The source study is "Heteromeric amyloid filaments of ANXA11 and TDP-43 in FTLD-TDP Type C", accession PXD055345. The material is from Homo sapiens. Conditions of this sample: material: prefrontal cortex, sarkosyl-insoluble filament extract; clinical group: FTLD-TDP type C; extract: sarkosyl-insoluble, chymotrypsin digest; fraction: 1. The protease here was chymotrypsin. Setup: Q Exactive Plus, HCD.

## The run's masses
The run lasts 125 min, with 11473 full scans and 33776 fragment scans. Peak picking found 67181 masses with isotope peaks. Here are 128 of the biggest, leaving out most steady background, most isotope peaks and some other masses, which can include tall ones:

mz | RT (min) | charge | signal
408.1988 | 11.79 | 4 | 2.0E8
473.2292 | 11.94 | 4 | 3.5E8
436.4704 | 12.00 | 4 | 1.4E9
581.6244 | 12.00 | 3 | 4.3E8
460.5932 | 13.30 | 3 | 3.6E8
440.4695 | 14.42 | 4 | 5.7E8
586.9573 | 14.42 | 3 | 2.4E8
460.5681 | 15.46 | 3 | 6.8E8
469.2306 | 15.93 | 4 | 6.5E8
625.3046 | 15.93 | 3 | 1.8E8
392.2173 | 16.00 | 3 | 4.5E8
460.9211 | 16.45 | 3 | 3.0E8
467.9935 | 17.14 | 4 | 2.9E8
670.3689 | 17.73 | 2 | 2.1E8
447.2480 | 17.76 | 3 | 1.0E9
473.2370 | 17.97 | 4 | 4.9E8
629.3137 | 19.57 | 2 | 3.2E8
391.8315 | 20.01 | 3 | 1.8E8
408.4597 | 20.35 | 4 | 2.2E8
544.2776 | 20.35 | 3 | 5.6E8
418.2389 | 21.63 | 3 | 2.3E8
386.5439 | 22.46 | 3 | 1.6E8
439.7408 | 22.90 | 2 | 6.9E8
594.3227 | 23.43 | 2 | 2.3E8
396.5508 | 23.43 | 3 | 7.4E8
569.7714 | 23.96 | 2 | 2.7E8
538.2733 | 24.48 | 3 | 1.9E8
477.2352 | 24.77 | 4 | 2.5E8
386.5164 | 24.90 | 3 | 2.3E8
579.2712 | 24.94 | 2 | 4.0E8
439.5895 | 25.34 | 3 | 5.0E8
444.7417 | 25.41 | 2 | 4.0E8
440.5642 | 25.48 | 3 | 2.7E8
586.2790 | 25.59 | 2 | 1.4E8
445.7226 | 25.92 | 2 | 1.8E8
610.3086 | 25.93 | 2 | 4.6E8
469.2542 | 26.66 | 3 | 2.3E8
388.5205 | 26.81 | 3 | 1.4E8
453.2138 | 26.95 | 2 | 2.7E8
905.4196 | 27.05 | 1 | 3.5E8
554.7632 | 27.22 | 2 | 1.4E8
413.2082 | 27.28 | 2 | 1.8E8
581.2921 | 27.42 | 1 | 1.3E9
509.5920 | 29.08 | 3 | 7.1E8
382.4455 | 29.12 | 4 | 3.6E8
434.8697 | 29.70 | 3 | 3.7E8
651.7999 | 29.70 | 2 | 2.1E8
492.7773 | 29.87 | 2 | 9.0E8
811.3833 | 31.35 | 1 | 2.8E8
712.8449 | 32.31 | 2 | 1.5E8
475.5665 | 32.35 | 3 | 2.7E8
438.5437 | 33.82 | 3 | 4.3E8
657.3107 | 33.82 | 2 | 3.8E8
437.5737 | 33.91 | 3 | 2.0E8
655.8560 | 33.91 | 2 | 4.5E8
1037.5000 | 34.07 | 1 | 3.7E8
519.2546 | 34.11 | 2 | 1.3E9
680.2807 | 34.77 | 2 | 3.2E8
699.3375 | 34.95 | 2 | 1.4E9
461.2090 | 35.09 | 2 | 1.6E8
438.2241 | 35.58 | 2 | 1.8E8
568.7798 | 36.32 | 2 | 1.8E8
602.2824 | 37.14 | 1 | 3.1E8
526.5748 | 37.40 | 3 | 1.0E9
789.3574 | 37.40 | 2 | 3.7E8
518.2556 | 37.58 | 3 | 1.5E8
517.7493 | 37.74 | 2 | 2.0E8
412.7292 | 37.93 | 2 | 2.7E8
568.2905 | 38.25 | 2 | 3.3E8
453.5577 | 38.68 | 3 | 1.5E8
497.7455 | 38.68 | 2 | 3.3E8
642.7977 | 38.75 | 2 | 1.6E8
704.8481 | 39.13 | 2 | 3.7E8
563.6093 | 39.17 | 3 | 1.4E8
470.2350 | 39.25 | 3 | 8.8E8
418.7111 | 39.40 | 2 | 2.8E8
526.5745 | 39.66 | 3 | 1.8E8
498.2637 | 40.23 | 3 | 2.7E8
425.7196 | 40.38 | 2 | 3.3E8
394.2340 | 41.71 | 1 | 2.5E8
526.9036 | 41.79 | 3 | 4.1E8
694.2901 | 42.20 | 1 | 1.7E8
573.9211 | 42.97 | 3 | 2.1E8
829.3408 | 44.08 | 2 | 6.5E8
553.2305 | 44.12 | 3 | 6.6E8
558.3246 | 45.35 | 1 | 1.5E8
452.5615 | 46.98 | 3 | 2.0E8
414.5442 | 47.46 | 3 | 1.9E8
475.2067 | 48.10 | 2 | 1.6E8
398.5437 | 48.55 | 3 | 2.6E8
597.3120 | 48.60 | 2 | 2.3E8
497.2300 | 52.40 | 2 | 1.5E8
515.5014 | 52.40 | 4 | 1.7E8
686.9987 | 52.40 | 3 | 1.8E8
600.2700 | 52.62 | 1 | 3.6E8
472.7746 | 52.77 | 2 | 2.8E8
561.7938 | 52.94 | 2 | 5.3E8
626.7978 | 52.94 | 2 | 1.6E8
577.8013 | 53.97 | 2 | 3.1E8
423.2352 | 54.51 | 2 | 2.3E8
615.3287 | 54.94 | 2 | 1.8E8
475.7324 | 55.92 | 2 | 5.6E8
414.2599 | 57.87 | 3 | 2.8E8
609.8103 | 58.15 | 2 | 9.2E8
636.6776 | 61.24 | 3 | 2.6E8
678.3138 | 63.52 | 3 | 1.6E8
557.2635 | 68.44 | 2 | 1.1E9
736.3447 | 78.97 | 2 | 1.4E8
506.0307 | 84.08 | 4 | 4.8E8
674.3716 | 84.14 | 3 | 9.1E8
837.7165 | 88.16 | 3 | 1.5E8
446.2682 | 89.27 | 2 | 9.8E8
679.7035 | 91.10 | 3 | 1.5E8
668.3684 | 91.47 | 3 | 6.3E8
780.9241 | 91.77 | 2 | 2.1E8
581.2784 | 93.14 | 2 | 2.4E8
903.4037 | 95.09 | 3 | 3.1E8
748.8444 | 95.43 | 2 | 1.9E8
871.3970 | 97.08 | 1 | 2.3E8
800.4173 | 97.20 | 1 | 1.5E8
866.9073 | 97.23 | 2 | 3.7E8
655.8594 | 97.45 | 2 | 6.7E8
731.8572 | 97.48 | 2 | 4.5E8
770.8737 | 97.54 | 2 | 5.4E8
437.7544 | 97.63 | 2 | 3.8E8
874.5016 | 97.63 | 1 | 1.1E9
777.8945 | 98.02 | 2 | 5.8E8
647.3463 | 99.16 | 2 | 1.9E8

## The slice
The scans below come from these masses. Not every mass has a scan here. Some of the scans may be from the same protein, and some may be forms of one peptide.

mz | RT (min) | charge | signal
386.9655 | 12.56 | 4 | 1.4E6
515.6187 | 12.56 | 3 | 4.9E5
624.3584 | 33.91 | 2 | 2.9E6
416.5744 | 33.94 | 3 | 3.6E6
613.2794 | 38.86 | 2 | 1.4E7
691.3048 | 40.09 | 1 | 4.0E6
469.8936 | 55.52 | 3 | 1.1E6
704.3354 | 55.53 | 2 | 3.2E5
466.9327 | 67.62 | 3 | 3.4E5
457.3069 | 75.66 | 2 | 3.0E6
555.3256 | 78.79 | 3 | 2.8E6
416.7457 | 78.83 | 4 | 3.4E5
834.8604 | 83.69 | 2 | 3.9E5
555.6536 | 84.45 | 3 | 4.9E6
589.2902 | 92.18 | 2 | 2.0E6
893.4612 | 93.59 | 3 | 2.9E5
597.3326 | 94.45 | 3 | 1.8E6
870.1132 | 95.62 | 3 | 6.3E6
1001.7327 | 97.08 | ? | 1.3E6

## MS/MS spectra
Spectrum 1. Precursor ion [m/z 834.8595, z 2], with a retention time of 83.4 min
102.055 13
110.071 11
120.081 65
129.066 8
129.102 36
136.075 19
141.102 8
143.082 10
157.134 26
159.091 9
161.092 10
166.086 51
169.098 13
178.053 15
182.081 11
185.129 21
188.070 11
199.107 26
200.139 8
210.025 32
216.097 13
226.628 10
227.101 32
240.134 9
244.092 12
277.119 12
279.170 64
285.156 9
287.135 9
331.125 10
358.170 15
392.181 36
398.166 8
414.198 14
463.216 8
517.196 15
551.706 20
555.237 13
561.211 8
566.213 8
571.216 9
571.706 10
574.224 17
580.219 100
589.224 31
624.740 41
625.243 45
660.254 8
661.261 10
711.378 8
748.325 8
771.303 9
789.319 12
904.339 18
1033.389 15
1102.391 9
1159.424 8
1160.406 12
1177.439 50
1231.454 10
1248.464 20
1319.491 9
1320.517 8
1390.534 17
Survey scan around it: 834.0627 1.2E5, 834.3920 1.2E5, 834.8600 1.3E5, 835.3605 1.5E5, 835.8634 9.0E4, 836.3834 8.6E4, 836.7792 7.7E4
Matched peaks: 166.086 (y1 +F); 279.170 (y2 +I); 285.156 (b3 +LGN); 414.198 (b4 +E); 574.224 (b5 +C[Carbamidomethyl]); 661.261 (b6 +S); 789.319 (b7 +Q); 904.339 (b8 +D); 1033.389 (b9 +E); 1177.439 (b11 +SG); 1248.464 (b12 +A); 1390.534 (b14 +AA); 771.303 (b7-H2O); 1102.391 (b10-H2O); 1159.424 (b11-H2O); 1160.406 (b11-NH3); 1231.454 (b12-NH3); 216.097 (int SGA); 287.135 (int SGAA); 331.125 (int SQD); 102.055 (Imm-E); 120.081 (Imm-F)
Candidate: LGNEC[Carbamidomethyl]SQDESGAAAIF
Assignment confidence: 0.99
From: Gelsolin (GSN, P06396)

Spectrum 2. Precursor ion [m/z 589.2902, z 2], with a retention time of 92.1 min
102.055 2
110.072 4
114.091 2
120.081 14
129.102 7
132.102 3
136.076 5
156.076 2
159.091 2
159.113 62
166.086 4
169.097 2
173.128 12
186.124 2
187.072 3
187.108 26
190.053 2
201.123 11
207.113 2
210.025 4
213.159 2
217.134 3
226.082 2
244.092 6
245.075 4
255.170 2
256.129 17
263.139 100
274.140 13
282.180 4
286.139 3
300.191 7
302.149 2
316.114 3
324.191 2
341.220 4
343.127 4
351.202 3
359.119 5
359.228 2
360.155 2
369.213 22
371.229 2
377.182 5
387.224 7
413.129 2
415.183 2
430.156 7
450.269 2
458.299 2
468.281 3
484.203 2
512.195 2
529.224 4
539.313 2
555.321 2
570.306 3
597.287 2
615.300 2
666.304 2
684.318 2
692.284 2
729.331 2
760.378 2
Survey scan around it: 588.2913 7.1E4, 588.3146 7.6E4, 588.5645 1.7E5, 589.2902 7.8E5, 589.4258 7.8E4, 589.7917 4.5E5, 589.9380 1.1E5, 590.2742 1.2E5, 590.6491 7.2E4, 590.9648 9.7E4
Matched peaks: 166.086 (y1 +F); 263.139 (y2 +P); 377.182 (y3 +N); 692.284 (y6 +ADE); 187.108 (b2 +SV); 274.140 (b3 +S); 387.224 (b4 +L); 360.155 (y3-NH3); 169.097 (b2-H2O); 256.129 (b3-H2O); 369.213 (b4-H2O); 468.281 (b5-H2O); 159.113 (a2); 359.228 (a4); 173.128 (int SL-CO); 187.072 (int AD); 201.123 (int SL); 213.159 (int LV); 226.082 (int EN-H2O); 244.092 (int EN); 245.075 (int DE); 282.180 (int VSL-H2O); 286.139 (int VAD); 300.191 (int VSL); 316.114 (int ADE); 359.119 (int DEN); 371.229 (int SLVA); 415.183 (int VADE); 430.156 (int ADEN); 102.055 (Imm-E); 120.081 (Imm-F)
Candidate: SVSLVADENPF
Assignment confidence: 0.99
From: Gelsolin (GSN, P06396)

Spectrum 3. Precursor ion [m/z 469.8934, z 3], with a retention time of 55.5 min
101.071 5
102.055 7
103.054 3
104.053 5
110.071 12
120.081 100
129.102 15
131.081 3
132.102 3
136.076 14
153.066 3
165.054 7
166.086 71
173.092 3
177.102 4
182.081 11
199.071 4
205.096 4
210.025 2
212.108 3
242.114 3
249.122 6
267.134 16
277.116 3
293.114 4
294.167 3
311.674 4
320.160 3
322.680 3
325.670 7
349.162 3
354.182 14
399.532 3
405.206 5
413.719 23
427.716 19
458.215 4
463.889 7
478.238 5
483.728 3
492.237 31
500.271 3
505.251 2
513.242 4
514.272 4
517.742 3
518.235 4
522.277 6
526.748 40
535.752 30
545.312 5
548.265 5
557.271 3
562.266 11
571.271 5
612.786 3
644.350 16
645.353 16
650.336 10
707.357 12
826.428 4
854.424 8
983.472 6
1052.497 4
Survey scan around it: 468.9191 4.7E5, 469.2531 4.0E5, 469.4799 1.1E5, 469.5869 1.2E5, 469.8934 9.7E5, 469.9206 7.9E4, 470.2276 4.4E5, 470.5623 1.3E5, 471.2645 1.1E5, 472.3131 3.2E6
Matched peaks: 166.086 (y1 +F); 267.134 (y2 +T); 294.167 (b2 +HR); 212.108 (b3++ +E); 522.277 (b4 +V); 650.336 (b5 +Q); 325.670 (b5++); 707.357 (b6 +G); 354.182 (b6++); 854.424 (b7 +F); 427.716 (b7++); 983.472 (b8 +E); 492.237 (b8++); 535.752 (b9++ +S); 571.271 (b10++ +A); 249.122 (y2-H2O); 320.160 (y3-H2O); 505.251 (b4-NH3); 483.728 (b8-NH3++); 1052.497 (b9-H2O); 526.748 (b9-H2O++); 562.266 (b10-H2O++); 612.786 (b11-H2O++); 826.428 (a7); 463.889 (precursor-H2O+++); 173.092 (int AT); 177.102 (int GF-CO); 205.096 (int GF); 277.116 (int FE); 101.071 (Imm-Q); 102.055 (Imm-E); 110.071 (Imm-H); 120.081 (Imm-F)
Candidate: HREVQGFESATF
Assignment confidence: 0.99
From: Gelsolin (GSN, P06396)

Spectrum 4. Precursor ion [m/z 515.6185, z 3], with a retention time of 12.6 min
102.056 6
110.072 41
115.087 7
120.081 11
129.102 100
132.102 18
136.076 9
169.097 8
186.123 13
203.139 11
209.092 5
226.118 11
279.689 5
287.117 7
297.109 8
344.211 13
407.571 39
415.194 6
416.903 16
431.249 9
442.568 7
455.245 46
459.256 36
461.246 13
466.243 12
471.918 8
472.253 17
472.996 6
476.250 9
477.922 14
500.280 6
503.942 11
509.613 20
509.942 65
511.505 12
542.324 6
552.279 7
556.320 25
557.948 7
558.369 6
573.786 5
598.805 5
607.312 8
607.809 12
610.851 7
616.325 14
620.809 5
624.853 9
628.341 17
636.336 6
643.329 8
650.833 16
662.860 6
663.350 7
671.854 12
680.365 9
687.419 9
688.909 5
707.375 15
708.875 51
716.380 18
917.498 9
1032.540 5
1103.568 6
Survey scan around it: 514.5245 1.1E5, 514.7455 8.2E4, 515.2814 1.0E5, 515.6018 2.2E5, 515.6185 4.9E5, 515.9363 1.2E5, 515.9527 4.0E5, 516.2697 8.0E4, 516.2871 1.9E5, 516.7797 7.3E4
Matched peaks: 132.102 (y1 +L); 203.139 (y2 +A); 558.369 (y5 +RKA); 279.689 (y5++); 687.419 (y6 +E); 344.211 (y6++); 917.498 (y8 +TE); 459.256 (y8++); 1032.540 (y9 +N[Deamidated]); 1103.568 (y10 +A); 616.325 (y11++ +Q); 680.365 (y12++ +K); 708.875 (y13++ +G); 186.123 (b2 +KG); 628.341 (b6); 636.336 (b11++); 671.854 (b12++ +A); 707.375 (b13++ +A); 607.312 (y11-H2O++); 607.809 (y11-NH3++); 169.097 (b2-NH3); 662.860 (b12-H2O++); 663.350 (b12-NH3++); 509.613 (precursor-H2O+++); 509.942 (precursor-NH3+++); 415.194 (int EER); 102.056 (Imm-E)
Candidate: KGKQAN[Deamidated]TEERKAAL
Assignment confidence: 0.99
From: Gelsolin (GSN, P06396)

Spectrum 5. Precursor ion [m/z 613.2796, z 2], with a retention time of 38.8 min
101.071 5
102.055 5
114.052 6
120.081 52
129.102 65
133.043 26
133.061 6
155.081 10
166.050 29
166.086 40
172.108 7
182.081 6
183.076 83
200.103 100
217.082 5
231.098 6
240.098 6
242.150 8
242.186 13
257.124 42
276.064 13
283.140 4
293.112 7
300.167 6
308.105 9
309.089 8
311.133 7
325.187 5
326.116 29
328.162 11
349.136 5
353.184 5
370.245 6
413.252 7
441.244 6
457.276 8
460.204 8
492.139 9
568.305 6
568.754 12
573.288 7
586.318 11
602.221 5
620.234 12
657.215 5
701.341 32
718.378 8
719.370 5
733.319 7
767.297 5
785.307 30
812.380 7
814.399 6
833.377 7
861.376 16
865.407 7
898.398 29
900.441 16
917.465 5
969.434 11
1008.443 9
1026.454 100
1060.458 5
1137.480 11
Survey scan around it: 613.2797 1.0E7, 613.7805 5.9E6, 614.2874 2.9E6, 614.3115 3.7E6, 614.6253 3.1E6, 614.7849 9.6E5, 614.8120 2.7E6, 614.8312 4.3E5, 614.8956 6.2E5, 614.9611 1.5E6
Matched peaks: 166.086 (y1 +F); 326.116 (y2 +C[Carbamidomethyl]); 657.215 (y5 +SED); 785.307 (y6 +K); 898.398 (y7 +L); 969.434 (y8 +A); 1026.454 (y9 +G); 200.103 (b2 +AQ); 257.124 (b3 +G); 328.162 (b4 +A); 441.244 (b5 +L); 900.441 (b9); 308.105 (y2-H2O); 767.297 (y6-H2O); 1008.443 (y9-H2O); 1137.480 (y10-NH3); 568.754 (y10-H2O++); 183.076 (b2-NH3); 240.098 (b3-NH3); 311.133 (b4-NH3); 172.108 (a2); 300.167 (a4); 413.252 (a5); 217.082 (int SE); 242.150 (int GAL); 242.186 (int LK); 276.064 (int DC[Carbamidomethyl]); 370.245 (int GALK); 460.204 (int KSED); 492.139 (int SEDC[Carbamidomethyl]); 101.071 (Imm-Q); 102.055 (Imm-E); 120.081 (Imm-F); 133.043 (Imm-C(cam))
Candidate: AQGALKSEDC[Carbamidomethyl]F
Assignment confidence: 0.99
From: Gelsolin (GSN, P06396)

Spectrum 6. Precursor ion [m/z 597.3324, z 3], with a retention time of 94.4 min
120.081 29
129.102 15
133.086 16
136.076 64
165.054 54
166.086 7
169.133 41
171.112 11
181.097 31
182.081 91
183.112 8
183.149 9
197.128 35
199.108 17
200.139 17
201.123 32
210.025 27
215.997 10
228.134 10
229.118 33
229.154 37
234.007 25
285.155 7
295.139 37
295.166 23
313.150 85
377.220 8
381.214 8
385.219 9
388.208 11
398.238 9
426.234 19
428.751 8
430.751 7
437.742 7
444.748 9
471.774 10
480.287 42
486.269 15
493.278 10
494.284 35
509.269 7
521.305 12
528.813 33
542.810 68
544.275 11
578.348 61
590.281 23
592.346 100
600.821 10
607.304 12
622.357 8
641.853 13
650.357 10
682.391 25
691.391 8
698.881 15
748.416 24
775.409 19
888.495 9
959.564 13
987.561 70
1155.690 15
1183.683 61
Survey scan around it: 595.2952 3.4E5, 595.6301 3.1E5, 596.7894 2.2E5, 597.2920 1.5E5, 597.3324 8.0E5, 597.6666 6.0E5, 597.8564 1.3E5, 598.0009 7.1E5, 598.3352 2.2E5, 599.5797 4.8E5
Matched peaks: 182.081 (y1 +Y); 295.166 (y2 +L); 607.304 (y5 +PTN); 385.219 (b3 +RVE); 775.409 (b6 +KFD); 388.208 (b6++); 888.495 (b7 +L); 444.748 (b7++); 987.561 (b8 +V); 494.284 (b8++); 542.810 (b9++ +P); 1183.683 (b10 +V); 592.346 (b10++); 691.391 (b12++ +PT); 748.416 (b13++ +N); 590.281 (y5-NH3); 120.081 (b2-NH3++); 682.391 (b12-H2O++); 959.564 (a8); 1155.690 (a10); 169.133 (int VP-CO); 171.112 (int PT-CO); 181.097 (int PT-H2O); 197.128 (int VP); 199.108 (int PT); 200.139 (int NL-CO); 201.123 (int VE-CO); 228.134 (int NL); 229.118 (int VE); 295.139 (int PTN-H2O); 313.150 (int PTN); 426.234 (int PTNL); 509.269 (int PVPTN); 622.357 (int PVPTNL); 136.076 (Imm-Y)
Candidate: RVEKFDLVPVPTNLY
Assignment confidence: 0.99
From: Gelsolin (GSN, P06396)

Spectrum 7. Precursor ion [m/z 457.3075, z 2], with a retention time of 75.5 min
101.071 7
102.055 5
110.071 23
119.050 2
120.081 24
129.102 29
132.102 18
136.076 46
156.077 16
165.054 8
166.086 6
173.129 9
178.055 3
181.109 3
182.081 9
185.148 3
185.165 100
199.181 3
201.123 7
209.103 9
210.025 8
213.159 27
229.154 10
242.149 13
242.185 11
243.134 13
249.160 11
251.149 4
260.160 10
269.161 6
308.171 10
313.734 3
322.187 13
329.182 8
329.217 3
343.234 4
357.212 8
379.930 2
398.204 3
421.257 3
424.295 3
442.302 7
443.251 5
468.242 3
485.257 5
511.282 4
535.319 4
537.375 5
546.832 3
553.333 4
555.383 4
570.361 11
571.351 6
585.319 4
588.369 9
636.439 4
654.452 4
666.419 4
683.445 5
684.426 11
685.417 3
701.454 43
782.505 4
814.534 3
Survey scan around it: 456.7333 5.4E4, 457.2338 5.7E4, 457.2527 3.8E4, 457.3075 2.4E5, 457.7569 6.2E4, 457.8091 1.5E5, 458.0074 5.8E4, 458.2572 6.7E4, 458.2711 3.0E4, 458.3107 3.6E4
Matched peaks: 132.102 (y1 +L); 260.160 (y2 +Q); 588.369 (y5 +KTV); 701.454 (y6 +L); 814.534 (y7 +I); 213.159 (b2 +VI); 555.383 (b5 +LKT); 654.452 (b6 +V); 782.505 (b7 +Q); 242.149 (y2-H2O); 243.134 (y2-NH3); 443.251 (y4-NH3); 570.361 (y5-H2O); 571.351 (y5-NH3); 683.445 (y6-H2O); 684.426 (y6-NH3); 537.375 (b5-H2O); 636.439 (b6-H2O); 185.165 (a2); 173.129 (int TV-CO); 201.123 (int TV); 242.185 (int LK); 329.182 (int TVQ); 329.217 (int KTV); 343.234 (int LKT); 442.302 (int LKTV); 101.071 (Imm-Q)
Candidate: VILKTVQL
Assignment confidence: 0.99
From: Gelsolin (GSN, P06396)

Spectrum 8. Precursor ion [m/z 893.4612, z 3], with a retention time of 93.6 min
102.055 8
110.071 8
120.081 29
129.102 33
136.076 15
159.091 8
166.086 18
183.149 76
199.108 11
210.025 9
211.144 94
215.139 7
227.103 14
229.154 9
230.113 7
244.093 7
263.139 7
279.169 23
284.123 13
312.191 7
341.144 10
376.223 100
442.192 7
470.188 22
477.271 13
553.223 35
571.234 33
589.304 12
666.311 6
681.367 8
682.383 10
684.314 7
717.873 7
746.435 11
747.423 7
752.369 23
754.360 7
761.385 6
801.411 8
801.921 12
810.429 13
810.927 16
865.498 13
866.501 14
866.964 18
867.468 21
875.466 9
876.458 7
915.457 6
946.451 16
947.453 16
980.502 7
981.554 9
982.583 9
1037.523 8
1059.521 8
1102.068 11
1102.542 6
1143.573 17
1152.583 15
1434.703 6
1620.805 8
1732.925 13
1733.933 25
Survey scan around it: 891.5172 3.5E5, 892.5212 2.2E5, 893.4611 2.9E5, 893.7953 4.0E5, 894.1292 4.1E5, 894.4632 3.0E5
Matched peaks: 166.086 (y1 +F); 279.169 (y2 +L); 376.223 (y3 +P); 477.271 (y4 +T); 946.451 (y9); 1059.521 (y10 +L); 215.139 (b2 +IT); 589.304 (b5 +KMD); 752.369 (b6 +Y); 810.429 (b14++); 1732.925 (b15 +L); 866.964 (b15++); 801.411 (b14-H2O++); 801.921 (b14-NH3++); 1143.573 (b21-NH3++); 244.093 (int EGG); 284.123 (int PEG); 312.191 (int TPL); 341.144 (int PEGG); 470.188 (int PEGGE); 571.234 (int PEGGET); 682.383 (int PKQTQV); 102.055 (Imm-E); 120.081 (Imm-F); 136.076 (Imm-Y); 810.927 (b14++ isotope); 867.468 (b15++ isotope); 947.453 (y9 isotope); 1733.933 (b15 isotope)
Candidate: ITKMDYPKQTQVSVLPEGGETPLF
Assignment confidence: 0.90
From: Gelsolin (GSN, P06396)

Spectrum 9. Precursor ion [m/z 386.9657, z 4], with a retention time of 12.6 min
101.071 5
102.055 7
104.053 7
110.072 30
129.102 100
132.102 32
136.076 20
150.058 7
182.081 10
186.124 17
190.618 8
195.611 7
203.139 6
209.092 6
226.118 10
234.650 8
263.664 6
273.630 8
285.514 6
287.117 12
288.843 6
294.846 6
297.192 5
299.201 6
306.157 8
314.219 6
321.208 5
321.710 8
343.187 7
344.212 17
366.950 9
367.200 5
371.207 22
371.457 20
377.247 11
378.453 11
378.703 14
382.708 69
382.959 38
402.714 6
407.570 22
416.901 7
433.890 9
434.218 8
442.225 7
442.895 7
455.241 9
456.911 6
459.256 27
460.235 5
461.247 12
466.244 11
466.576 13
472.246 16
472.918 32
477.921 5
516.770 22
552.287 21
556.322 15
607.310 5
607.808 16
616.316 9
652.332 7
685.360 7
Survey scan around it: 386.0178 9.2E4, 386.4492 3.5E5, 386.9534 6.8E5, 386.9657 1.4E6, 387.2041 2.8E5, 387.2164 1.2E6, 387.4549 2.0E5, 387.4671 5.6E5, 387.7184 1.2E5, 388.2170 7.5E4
Same neutral mass as scan 4, in a different charge state and at about the same time. Shared peaks include scan 4's b2, y1, y2, y6++, y8++ and y11++.
Matched peaks: 132.102 (y1 +L); 203.139 (y2 +A); 344.212 (y6++); 459.256 (y8++ +TE); 516.770 (y9++ +N[Deamidated]); 552.287 (y10++ +A); 616.316 (y11++ +Q); 472.918 (y13+++ +GK); 186.124 (b2 +KG); 314.219 (b3 +K); 607.310 (y11-H2O++); 607.808 (y11-NH3++); 297.192 (b3-NH3); 382.708 (precursor-NH3++++); 101.071 (Imm-Q); 102.055 (Imm-E); 382.959 (precursor-NH3++++ isotope)
Candidate: KGKQAN[Deamidated]TEERKAAL
Assignment confidence: 0.98
From: Gelsolin (GSN, P06396)

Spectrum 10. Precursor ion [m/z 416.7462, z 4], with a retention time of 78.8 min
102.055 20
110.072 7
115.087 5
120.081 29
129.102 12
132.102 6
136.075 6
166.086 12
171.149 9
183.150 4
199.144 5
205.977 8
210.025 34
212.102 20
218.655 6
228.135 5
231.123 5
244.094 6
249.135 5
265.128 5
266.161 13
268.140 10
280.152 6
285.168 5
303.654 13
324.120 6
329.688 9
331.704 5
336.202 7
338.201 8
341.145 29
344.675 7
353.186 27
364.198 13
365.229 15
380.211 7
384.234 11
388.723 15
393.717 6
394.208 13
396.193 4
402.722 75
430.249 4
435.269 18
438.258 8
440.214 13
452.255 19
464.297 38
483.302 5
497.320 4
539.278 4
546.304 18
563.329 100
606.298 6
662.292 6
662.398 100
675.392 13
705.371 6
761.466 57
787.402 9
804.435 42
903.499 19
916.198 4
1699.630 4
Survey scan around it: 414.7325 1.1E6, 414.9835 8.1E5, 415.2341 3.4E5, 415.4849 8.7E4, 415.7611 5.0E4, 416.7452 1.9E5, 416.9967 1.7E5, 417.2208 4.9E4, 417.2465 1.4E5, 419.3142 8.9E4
Matched peaks: 166.086 (y1 +F); 435.269 (y3 +RL); 563.329 (y4 +Q); 662.398 (y5 +V); 331.704 (y5++); 761.466 (y6 +V); 266.161 (b2 +KH); 365.229 (b3 +V); 464.297 (b4 +V); 675.392 (b6 +PN); 338.201 (b6++); 804.435 (b7 +E); 402.722 (b7++); 903.499 (b8 +V); 452.255 (b8++); 546.304 (y4-NH3); 249.135 (b2-NH3); 329.688 (b6-NH3++); 787.402 (b7-NH3); 393.717 (b7-H2O++); 394.208 (b7-NH3++); 171.149 (int VV-CO); 199.144 (int VV); 212.102 (int PN); 228.135 (int VQ); 244.094 (int NE); 285.168 (int QR); 336.202 (int HVV); 341.145 (int PNE); 384.234 (int VQR); 440.214 (int VPNE); 483.302 (int VVQR); 497.320 (int VQRL); 539.278 (int PNEVV); 102.055 (Imm-E); 110.072 (Imm-H); 120.081 (Imm-F)
Candidate: KHVVPNEVVVQRLF
Assignment confidence: 0.99
From: Gelsolin (GSN, P06396)

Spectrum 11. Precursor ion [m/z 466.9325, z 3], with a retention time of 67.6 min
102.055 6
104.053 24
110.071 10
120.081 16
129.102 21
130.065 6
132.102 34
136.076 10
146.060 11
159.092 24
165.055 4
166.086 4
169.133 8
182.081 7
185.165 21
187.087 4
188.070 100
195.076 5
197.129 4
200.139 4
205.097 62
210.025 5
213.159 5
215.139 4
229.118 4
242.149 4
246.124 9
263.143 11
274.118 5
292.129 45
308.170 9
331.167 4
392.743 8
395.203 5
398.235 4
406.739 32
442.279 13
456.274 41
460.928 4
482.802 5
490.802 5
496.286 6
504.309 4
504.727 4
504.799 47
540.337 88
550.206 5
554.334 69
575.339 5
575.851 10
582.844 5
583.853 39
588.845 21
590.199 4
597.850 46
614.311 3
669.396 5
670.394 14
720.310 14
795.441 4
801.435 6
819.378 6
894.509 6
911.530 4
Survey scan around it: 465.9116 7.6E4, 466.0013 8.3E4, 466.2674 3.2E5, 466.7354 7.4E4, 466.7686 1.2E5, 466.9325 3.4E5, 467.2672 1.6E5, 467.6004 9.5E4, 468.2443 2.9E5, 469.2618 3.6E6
Matched peaks: 205.097 (y1 +W); 292.129 (y2 +S); 406.739 (b7++); 456.274 (b8++ +V); 504.799 (b9++ +P); 554.334 (b10++ +V); 597.850 (b11++ +S); 187.087 (y1-H2O); 274.118 (y2-H2O); 120.081 (b2-NH3++); 795.441 (b7-NH3); 894.509 (b8-NH3); 496.286 (b9-NH3++); 588.845 (b11-H2O++); 460.928 (precursor-H2O+++); 169.133 (int VP-CO); 197.129 (int VP); 229.118 (int EV); 102.055 (Imm-E); 159.092 (Imm-W)
Candidate: RVVRATEVPVSW
Assignment confidence: 0.90
From: Gelsolin (GSN, P06396)

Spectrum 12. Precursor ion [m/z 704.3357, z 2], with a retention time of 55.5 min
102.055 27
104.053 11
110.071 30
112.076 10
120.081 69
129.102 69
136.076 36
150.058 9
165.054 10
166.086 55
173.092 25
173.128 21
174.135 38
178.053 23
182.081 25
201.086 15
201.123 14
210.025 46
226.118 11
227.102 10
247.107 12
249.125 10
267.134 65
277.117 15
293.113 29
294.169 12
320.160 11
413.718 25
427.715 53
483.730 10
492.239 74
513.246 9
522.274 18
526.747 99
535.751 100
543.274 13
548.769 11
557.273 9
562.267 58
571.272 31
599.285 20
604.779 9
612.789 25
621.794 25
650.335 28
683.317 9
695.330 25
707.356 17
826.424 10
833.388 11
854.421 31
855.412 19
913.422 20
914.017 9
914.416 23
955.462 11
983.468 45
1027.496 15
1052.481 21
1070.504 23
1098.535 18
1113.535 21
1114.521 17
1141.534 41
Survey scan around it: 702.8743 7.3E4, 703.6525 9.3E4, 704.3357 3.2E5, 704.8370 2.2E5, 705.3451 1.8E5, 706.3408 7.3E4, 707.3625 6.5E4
The same neutral mass as scan 3, in a different charge state and at about the same time. Shared peaks include scan 3's b7, b7++, b8, b8++, b9++, b10++, y1 and y2.
Matched peaks: 166.086 (y1 +F); 267.134 (y2 +T); 294.169 (b2 +HR); 522.274 (b4 +EV); 650.335 (b5 +Q); 707.356 (b6 +G); 854.421 (b7 +F); 427.715 (b7++); 983.468 (b8 +E); 492.239 (b8++); 1070.504 (b9 +S); 535.751 (b9++); 1141.534 (b10 +A); 571.272 (b10++); 621.794 (b11++ +T); 249.125 (y2-H2O); 320.160 (y3-H2O); 483.730 (b8-NH3++); 1052.481 (b9-H2O); 526.747 (b9-H2O++); 562.267 (b10-H2O++); 612.789 (b11-H2O++); 826.424 (a7); 1113.535 (a10); 695.330 (precursor-H2O++); 173.092 (int AT); 277.117 (int FE); 102.055 (Imm-E); 110.071 (Imm-H); 120.081 (Imm-F)
Candidate: HREVQGFESATF
Assignment confidence: 0.99
From: Gelsolin (GSN, P06396)

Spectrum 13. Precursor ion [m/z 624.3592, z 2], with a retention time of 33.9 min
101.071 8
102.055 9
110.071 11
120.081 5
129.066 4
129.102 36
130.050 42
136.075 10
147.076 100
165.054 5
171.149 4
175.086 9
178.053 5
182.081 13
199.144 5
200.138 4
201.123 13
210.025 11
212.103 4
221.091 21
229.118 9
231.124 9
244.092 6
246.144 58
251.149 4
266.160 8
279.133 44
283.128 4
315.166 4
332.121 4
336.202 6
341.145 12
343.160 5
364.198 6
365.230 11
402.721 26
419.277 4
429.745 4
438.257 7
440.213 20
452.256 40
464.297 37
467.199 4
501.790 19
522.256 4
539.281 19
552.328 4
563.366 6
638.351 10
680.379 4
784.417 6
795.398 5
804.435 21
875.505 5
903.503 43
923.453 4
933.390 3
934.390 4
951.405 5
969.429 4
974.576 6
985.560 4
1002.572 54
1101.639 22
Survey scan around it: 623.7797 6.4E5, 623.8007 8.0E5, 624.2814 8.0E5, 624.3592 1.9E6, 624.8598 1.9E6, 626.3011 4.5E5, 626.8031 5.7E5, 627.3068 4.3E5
Compared with scan 10, the neutral mass is about 416.25 Da lighter. Recurring here: scan 10's b2, b3, b4, b7, b7++, b8 and b8++. Shifted by that mass: scan 10's y4 to 147.076 (y1 here), y5 to 246.144 (y2 here).
Matched peaks: 147.076 (y1 +Q); 246.144 (y2 +V); 784.417 (y7); 266.160 (b2 +KH); 365.230 (b3 +V); 464.297 (b4 +V); 804.435 (b7 +PNE); 402.721 (b7++); 903.503 (b8 +V); 452.256 (b8++); 1002.572 (b9 +V); 501.790 (b9++); 1101.639 (b10 +V); 129.066 (y1-H2O); 130.050 (y1-NH3); 229.118 (y2-NH3); 875.505 (a8); 974.576 (a9); 171.149 (int VV-CO); 199.144 (int VV); 212.103 (int PN); 244.092 (int NE); 336.202 (int HVV); 341.145 (int PNE); 343.160 (int NEV); 440.213 (int VPNE); 539.281 (int PNEVV); 638.351 (int PNEVVV); 101.071 (Imm-Q); 102.055 (Imm-E); 110.071 (Imm-H)
Candidate: KHVVPNEVVVQ
Assignment confidence: 0.99
From: Gelsolin (GSN, P06396)

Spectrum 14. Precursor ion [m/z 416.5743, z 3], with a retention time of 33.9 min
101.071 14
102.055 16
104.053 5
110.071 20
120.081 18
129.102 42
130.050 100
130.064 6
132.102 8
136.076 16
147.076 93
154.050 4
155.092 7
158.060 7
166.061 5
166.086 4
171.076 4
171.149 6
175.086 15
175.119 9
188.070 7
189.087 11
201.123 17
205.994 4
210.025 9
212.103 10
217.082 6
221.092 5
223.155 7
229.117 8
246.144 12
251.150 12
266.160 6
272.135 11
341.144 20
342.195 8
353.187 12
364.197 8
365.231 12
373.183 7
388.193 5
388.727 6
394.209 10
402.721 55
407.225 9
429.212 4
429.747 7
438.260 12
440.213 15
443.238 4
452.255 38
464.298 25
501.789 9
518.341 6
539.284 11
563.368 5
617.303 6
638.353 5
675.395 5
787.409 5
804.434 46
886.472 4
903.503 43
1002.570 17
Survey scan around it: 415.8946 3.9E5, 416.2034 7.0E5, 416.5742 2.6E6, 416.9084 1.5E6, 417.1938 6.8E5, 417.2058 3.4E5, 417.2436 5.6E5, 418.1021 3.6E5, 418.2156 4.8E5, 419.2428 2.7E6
Same neutral mass as scan 13, in a different charge state and at about the same time. Shared peaks include scan 13's b7, b7++, b8, b8++, b9, b9++, y1 and y2.
Matched peaks: 147.076 (y1 +Q); 246.144 (y2 +V); 266.160 (b2 +KH); 365.231 (b3 +V); 464.298 (b4 +V); 675.395 (b6 +PN); 804.434 (b7 +E); 402.721 (b7++); 903.503 (b8 +V); 452.255 (b8++); 1002.570 (b9 +V); 501.789 (b9++); 130.050 (y1-NH3); 229.117 (y2-NH3); 787.409 (b7-NH3); 394.209 (b7-NH3++); 886.472 (b8-NH3); 212.103 (int PN); 341.144 (int PNE); 440.213 (int VPNE); 539.284 (int PNEVV); 638.353 (int PNEVVV); 101.071 (Imm-Q); 102.055 (Imm-E); 110.071 (Imm-H)
Candidate: KHVVPNEVVVQ
Assignment confidence: 0.99
From: Gelsolin (GSN, P06396)

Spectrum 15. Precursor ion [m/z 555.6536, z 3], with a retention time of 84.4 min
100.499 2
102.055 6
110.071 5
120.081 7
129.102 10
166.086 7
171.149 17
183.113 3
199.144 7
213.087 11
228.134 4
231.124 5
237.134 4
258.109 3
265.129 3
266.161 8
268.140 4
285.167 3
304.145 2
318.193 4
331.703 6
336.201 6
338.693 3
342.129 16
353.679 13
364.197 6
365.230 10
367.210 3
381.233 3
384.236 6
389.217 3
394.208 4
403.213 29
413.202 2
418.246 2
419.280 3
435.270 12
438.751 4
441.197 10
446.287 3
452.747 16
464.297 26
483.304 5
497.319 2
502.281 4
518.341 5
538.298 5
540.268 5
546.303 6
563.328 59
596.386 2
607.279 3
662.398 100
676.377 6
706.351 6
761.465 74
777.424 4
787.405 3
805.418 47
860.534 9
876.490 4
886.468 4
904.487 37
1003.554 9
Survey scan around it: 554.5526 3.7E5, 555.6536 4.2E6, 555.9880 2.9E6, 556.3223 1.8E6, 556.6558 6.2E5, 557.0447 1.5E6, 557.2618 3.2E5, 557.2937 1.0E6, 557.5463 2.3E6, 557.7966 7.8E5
Compared with scan 10, the neutral mass is about 0.98 Da heavier. Recurring here: that scan's b3, b4, y1, y3, y4, y5, y5++ and y6. Shifted by that mass, divided by the ion's charge: scan 10's b6 to 676.377, b6++ to 338.693, b7 to 805.418, b7++ to 403.213, b8 to 904.487.
Matched peaks: 166.086 (y1 +F); 435.270 (y3 +RL); 563.328 (y4 +Q); 662.398 (y5 +V); 331.703 (y5++); 761.465 (y6 +V); 381.233 (y6++); 860.534 (y7 +V); 266.161 (b2 +KH); 365.230 (b3 +V); 464.297 (b4 +V); 676.377 (b6 +PN[Deamidated]); 338.693 (b6++); 805.418 (b7 +E); 403.213 (b7++); 904.487 (b8 +V); 452.747 (b8++); 1003.554 (b9 +V); 502.281 (b9++); 418.246 (y3-NH3); 546.303 (y4-NH3); 446.287 (b4-H2O); 787.405 (b7-H2O); 394.208 (b7-H2O++); 886.468 (b8-H2O); 777.424 (a7); 876.490 (a8); 171.149 (int VV-CO); 199.144 (int VV); 213.087 (int PN[Deamidated]); 228.134 (int VQ); 237.134 (int HV); 285.167 (int QR); 336.201 (int HVV); 342.129 (int PN[Deamidated]E); 384.236 (int VQR); 441.197 (int VPN[Deamidated]E); 483.304 (int VVQR); 497.319 (int VQRL); 540.268 (int PN[Deamidated]EVV); 102.055 (Imm-E); 110.071 (Imm-H); 120.081 (Imm-F)
Candidate: KHVVPN[Deamidated]EVVVQRLF
Assignment confidence: 0.98
From: Gelsolin (GSN, P06396)

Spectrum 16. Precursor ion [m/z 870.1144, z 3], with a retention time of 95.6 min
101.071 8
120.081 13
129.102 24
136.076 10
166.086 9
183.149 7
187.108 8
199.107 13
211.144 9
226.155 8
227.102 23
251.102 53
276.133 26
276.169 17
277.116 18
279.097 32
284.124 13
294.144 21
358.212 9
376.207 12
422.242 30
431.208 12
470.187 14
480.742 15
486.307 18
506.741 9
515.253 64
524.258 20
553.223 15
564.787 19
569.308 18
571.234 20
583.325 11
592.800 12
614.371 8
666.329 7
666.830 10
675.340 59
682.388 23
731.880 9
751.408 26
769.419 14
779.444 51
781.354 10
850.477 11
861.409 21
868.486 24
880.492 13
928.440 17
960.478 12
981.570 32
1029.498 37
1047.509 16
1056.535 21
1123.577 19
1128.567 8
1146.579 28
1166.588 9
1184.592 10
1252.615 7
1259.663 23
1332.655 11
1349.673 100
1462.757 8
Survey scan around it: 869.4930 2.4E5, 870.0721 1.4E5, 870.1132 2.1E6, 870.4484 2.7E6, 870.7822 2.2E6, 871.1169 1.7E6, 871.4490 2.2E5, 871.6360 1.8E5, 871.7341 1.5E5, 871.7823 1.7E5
Matched peaks: 166.086 (y1 +F); 294.144 (y2 +Q); 422.242 (y3 +K); 569.308 (y4 +F); 682.388 (y5 +L); 779.444 (y6 +P); 880.492 (y7 +T); 1123.577 (y10 +GGE); 1252.615 (y11 +E); 1349.673 (y12 +P); 675.340 (y12++); 1462.757 (y13 +L); 731.880 (y13++); 279.097 (b2 +DY); 861.409 (b7); 431.208 (b7++); 960.478 (b8 +V); 480.742 (b8++); 1047.509 (b9 +S); 524.258 (b9++); 1146.579 (b10 +V); 1259.663 (b11 +L); 276.133 (y2-H2O); 277.116 (y2-NH3); 1332.655 (y12-NH3); 666.329 (y12-H2O++); 666.830 (y12-NH3++); 1029.498 (b9-H2O); 515.253 (b9-H2O++); 1128.567 (b10-H2O); 564.787 (b10-H2O++); 251.102 (a2); 183.149 (int LP-CO); 187.108 (int VS); 199.107 (int TP); 211.144 (int LP); 226.155 (int PK); 227.102 (int PE); 276.169 (int FK); 284.124 (int PEG); 358.212 (int PLF); 470.187 (int PEGGE); 486.307 (int PLFK); 571.234 (int PEGGET); 101.071 (Imm-Q); 120.081 (Imm-F); 136.076 (Imm-Y)
Candidate: DYPKQTQVSVLPEGGETPLFKQF
Assignment confidence: 0.99
From: Gelsolin (GSN, P06396)

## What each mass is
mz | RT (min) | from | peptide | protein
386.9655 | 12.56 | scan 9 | KGKQAN[Deamidated]TEERKAAL | GSN
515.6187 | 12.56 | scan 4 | KGKQAN[Deamidated]TEERKAAL | GSN
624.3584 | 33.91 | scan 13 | KHVVPNEVVVQ | GSN
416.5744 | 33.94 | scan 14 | KHVVPNEVVVQ | GSN
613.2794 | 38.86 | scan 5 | AQGALKSEDC[Carbamidomethyl]F | GSN
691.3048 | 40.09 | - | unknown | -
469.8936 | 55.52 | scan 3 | HREVQGFESATF | GSN
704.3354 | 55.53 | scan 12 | HREVQGFESATF | GSN
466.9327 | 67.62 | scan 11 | RVVRATEVPVSW | GSN
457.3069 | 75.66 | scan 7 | VILKTVQL | GSN
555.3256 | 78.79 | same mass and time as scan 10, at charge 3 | KHVVPNEVVVQRLF | GSN
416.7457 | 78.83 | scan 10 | KHVVPNEVVVQRLF | GSN
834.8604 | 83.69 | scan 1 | LGNEC[Carbamidomethyl]SQDESGAAAIF | GSN
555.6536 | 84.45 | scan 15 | KHVVPN[Deamidated]EVVVQRLF | GSN
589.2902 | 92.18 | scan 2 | SVSLVADENPF | GSN
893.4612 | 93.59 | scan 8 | ITKMDYPKQTQVSVLPEGGETPLF | GSN
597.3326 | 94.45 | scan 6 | RVEKFDLVPVPTNLY | GSN
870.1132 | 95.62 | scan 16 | DYPKQTQVSVLPEGGETPLFKQF | GSN
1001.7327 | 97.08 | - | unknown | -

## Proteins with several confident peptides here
- Scans 1, 2, 3, 4, 5, 6, 7, 8, 9, 10, 11, 12, 13, 14, 15 and 16: 12 peptides of Gelsolin (GSN, P06396). These scans cover residues 72-86, 96-103, 116-131, 146-157, 177-190, 196-207, 311-332, 346-359 and 366-392 of its 782 residues.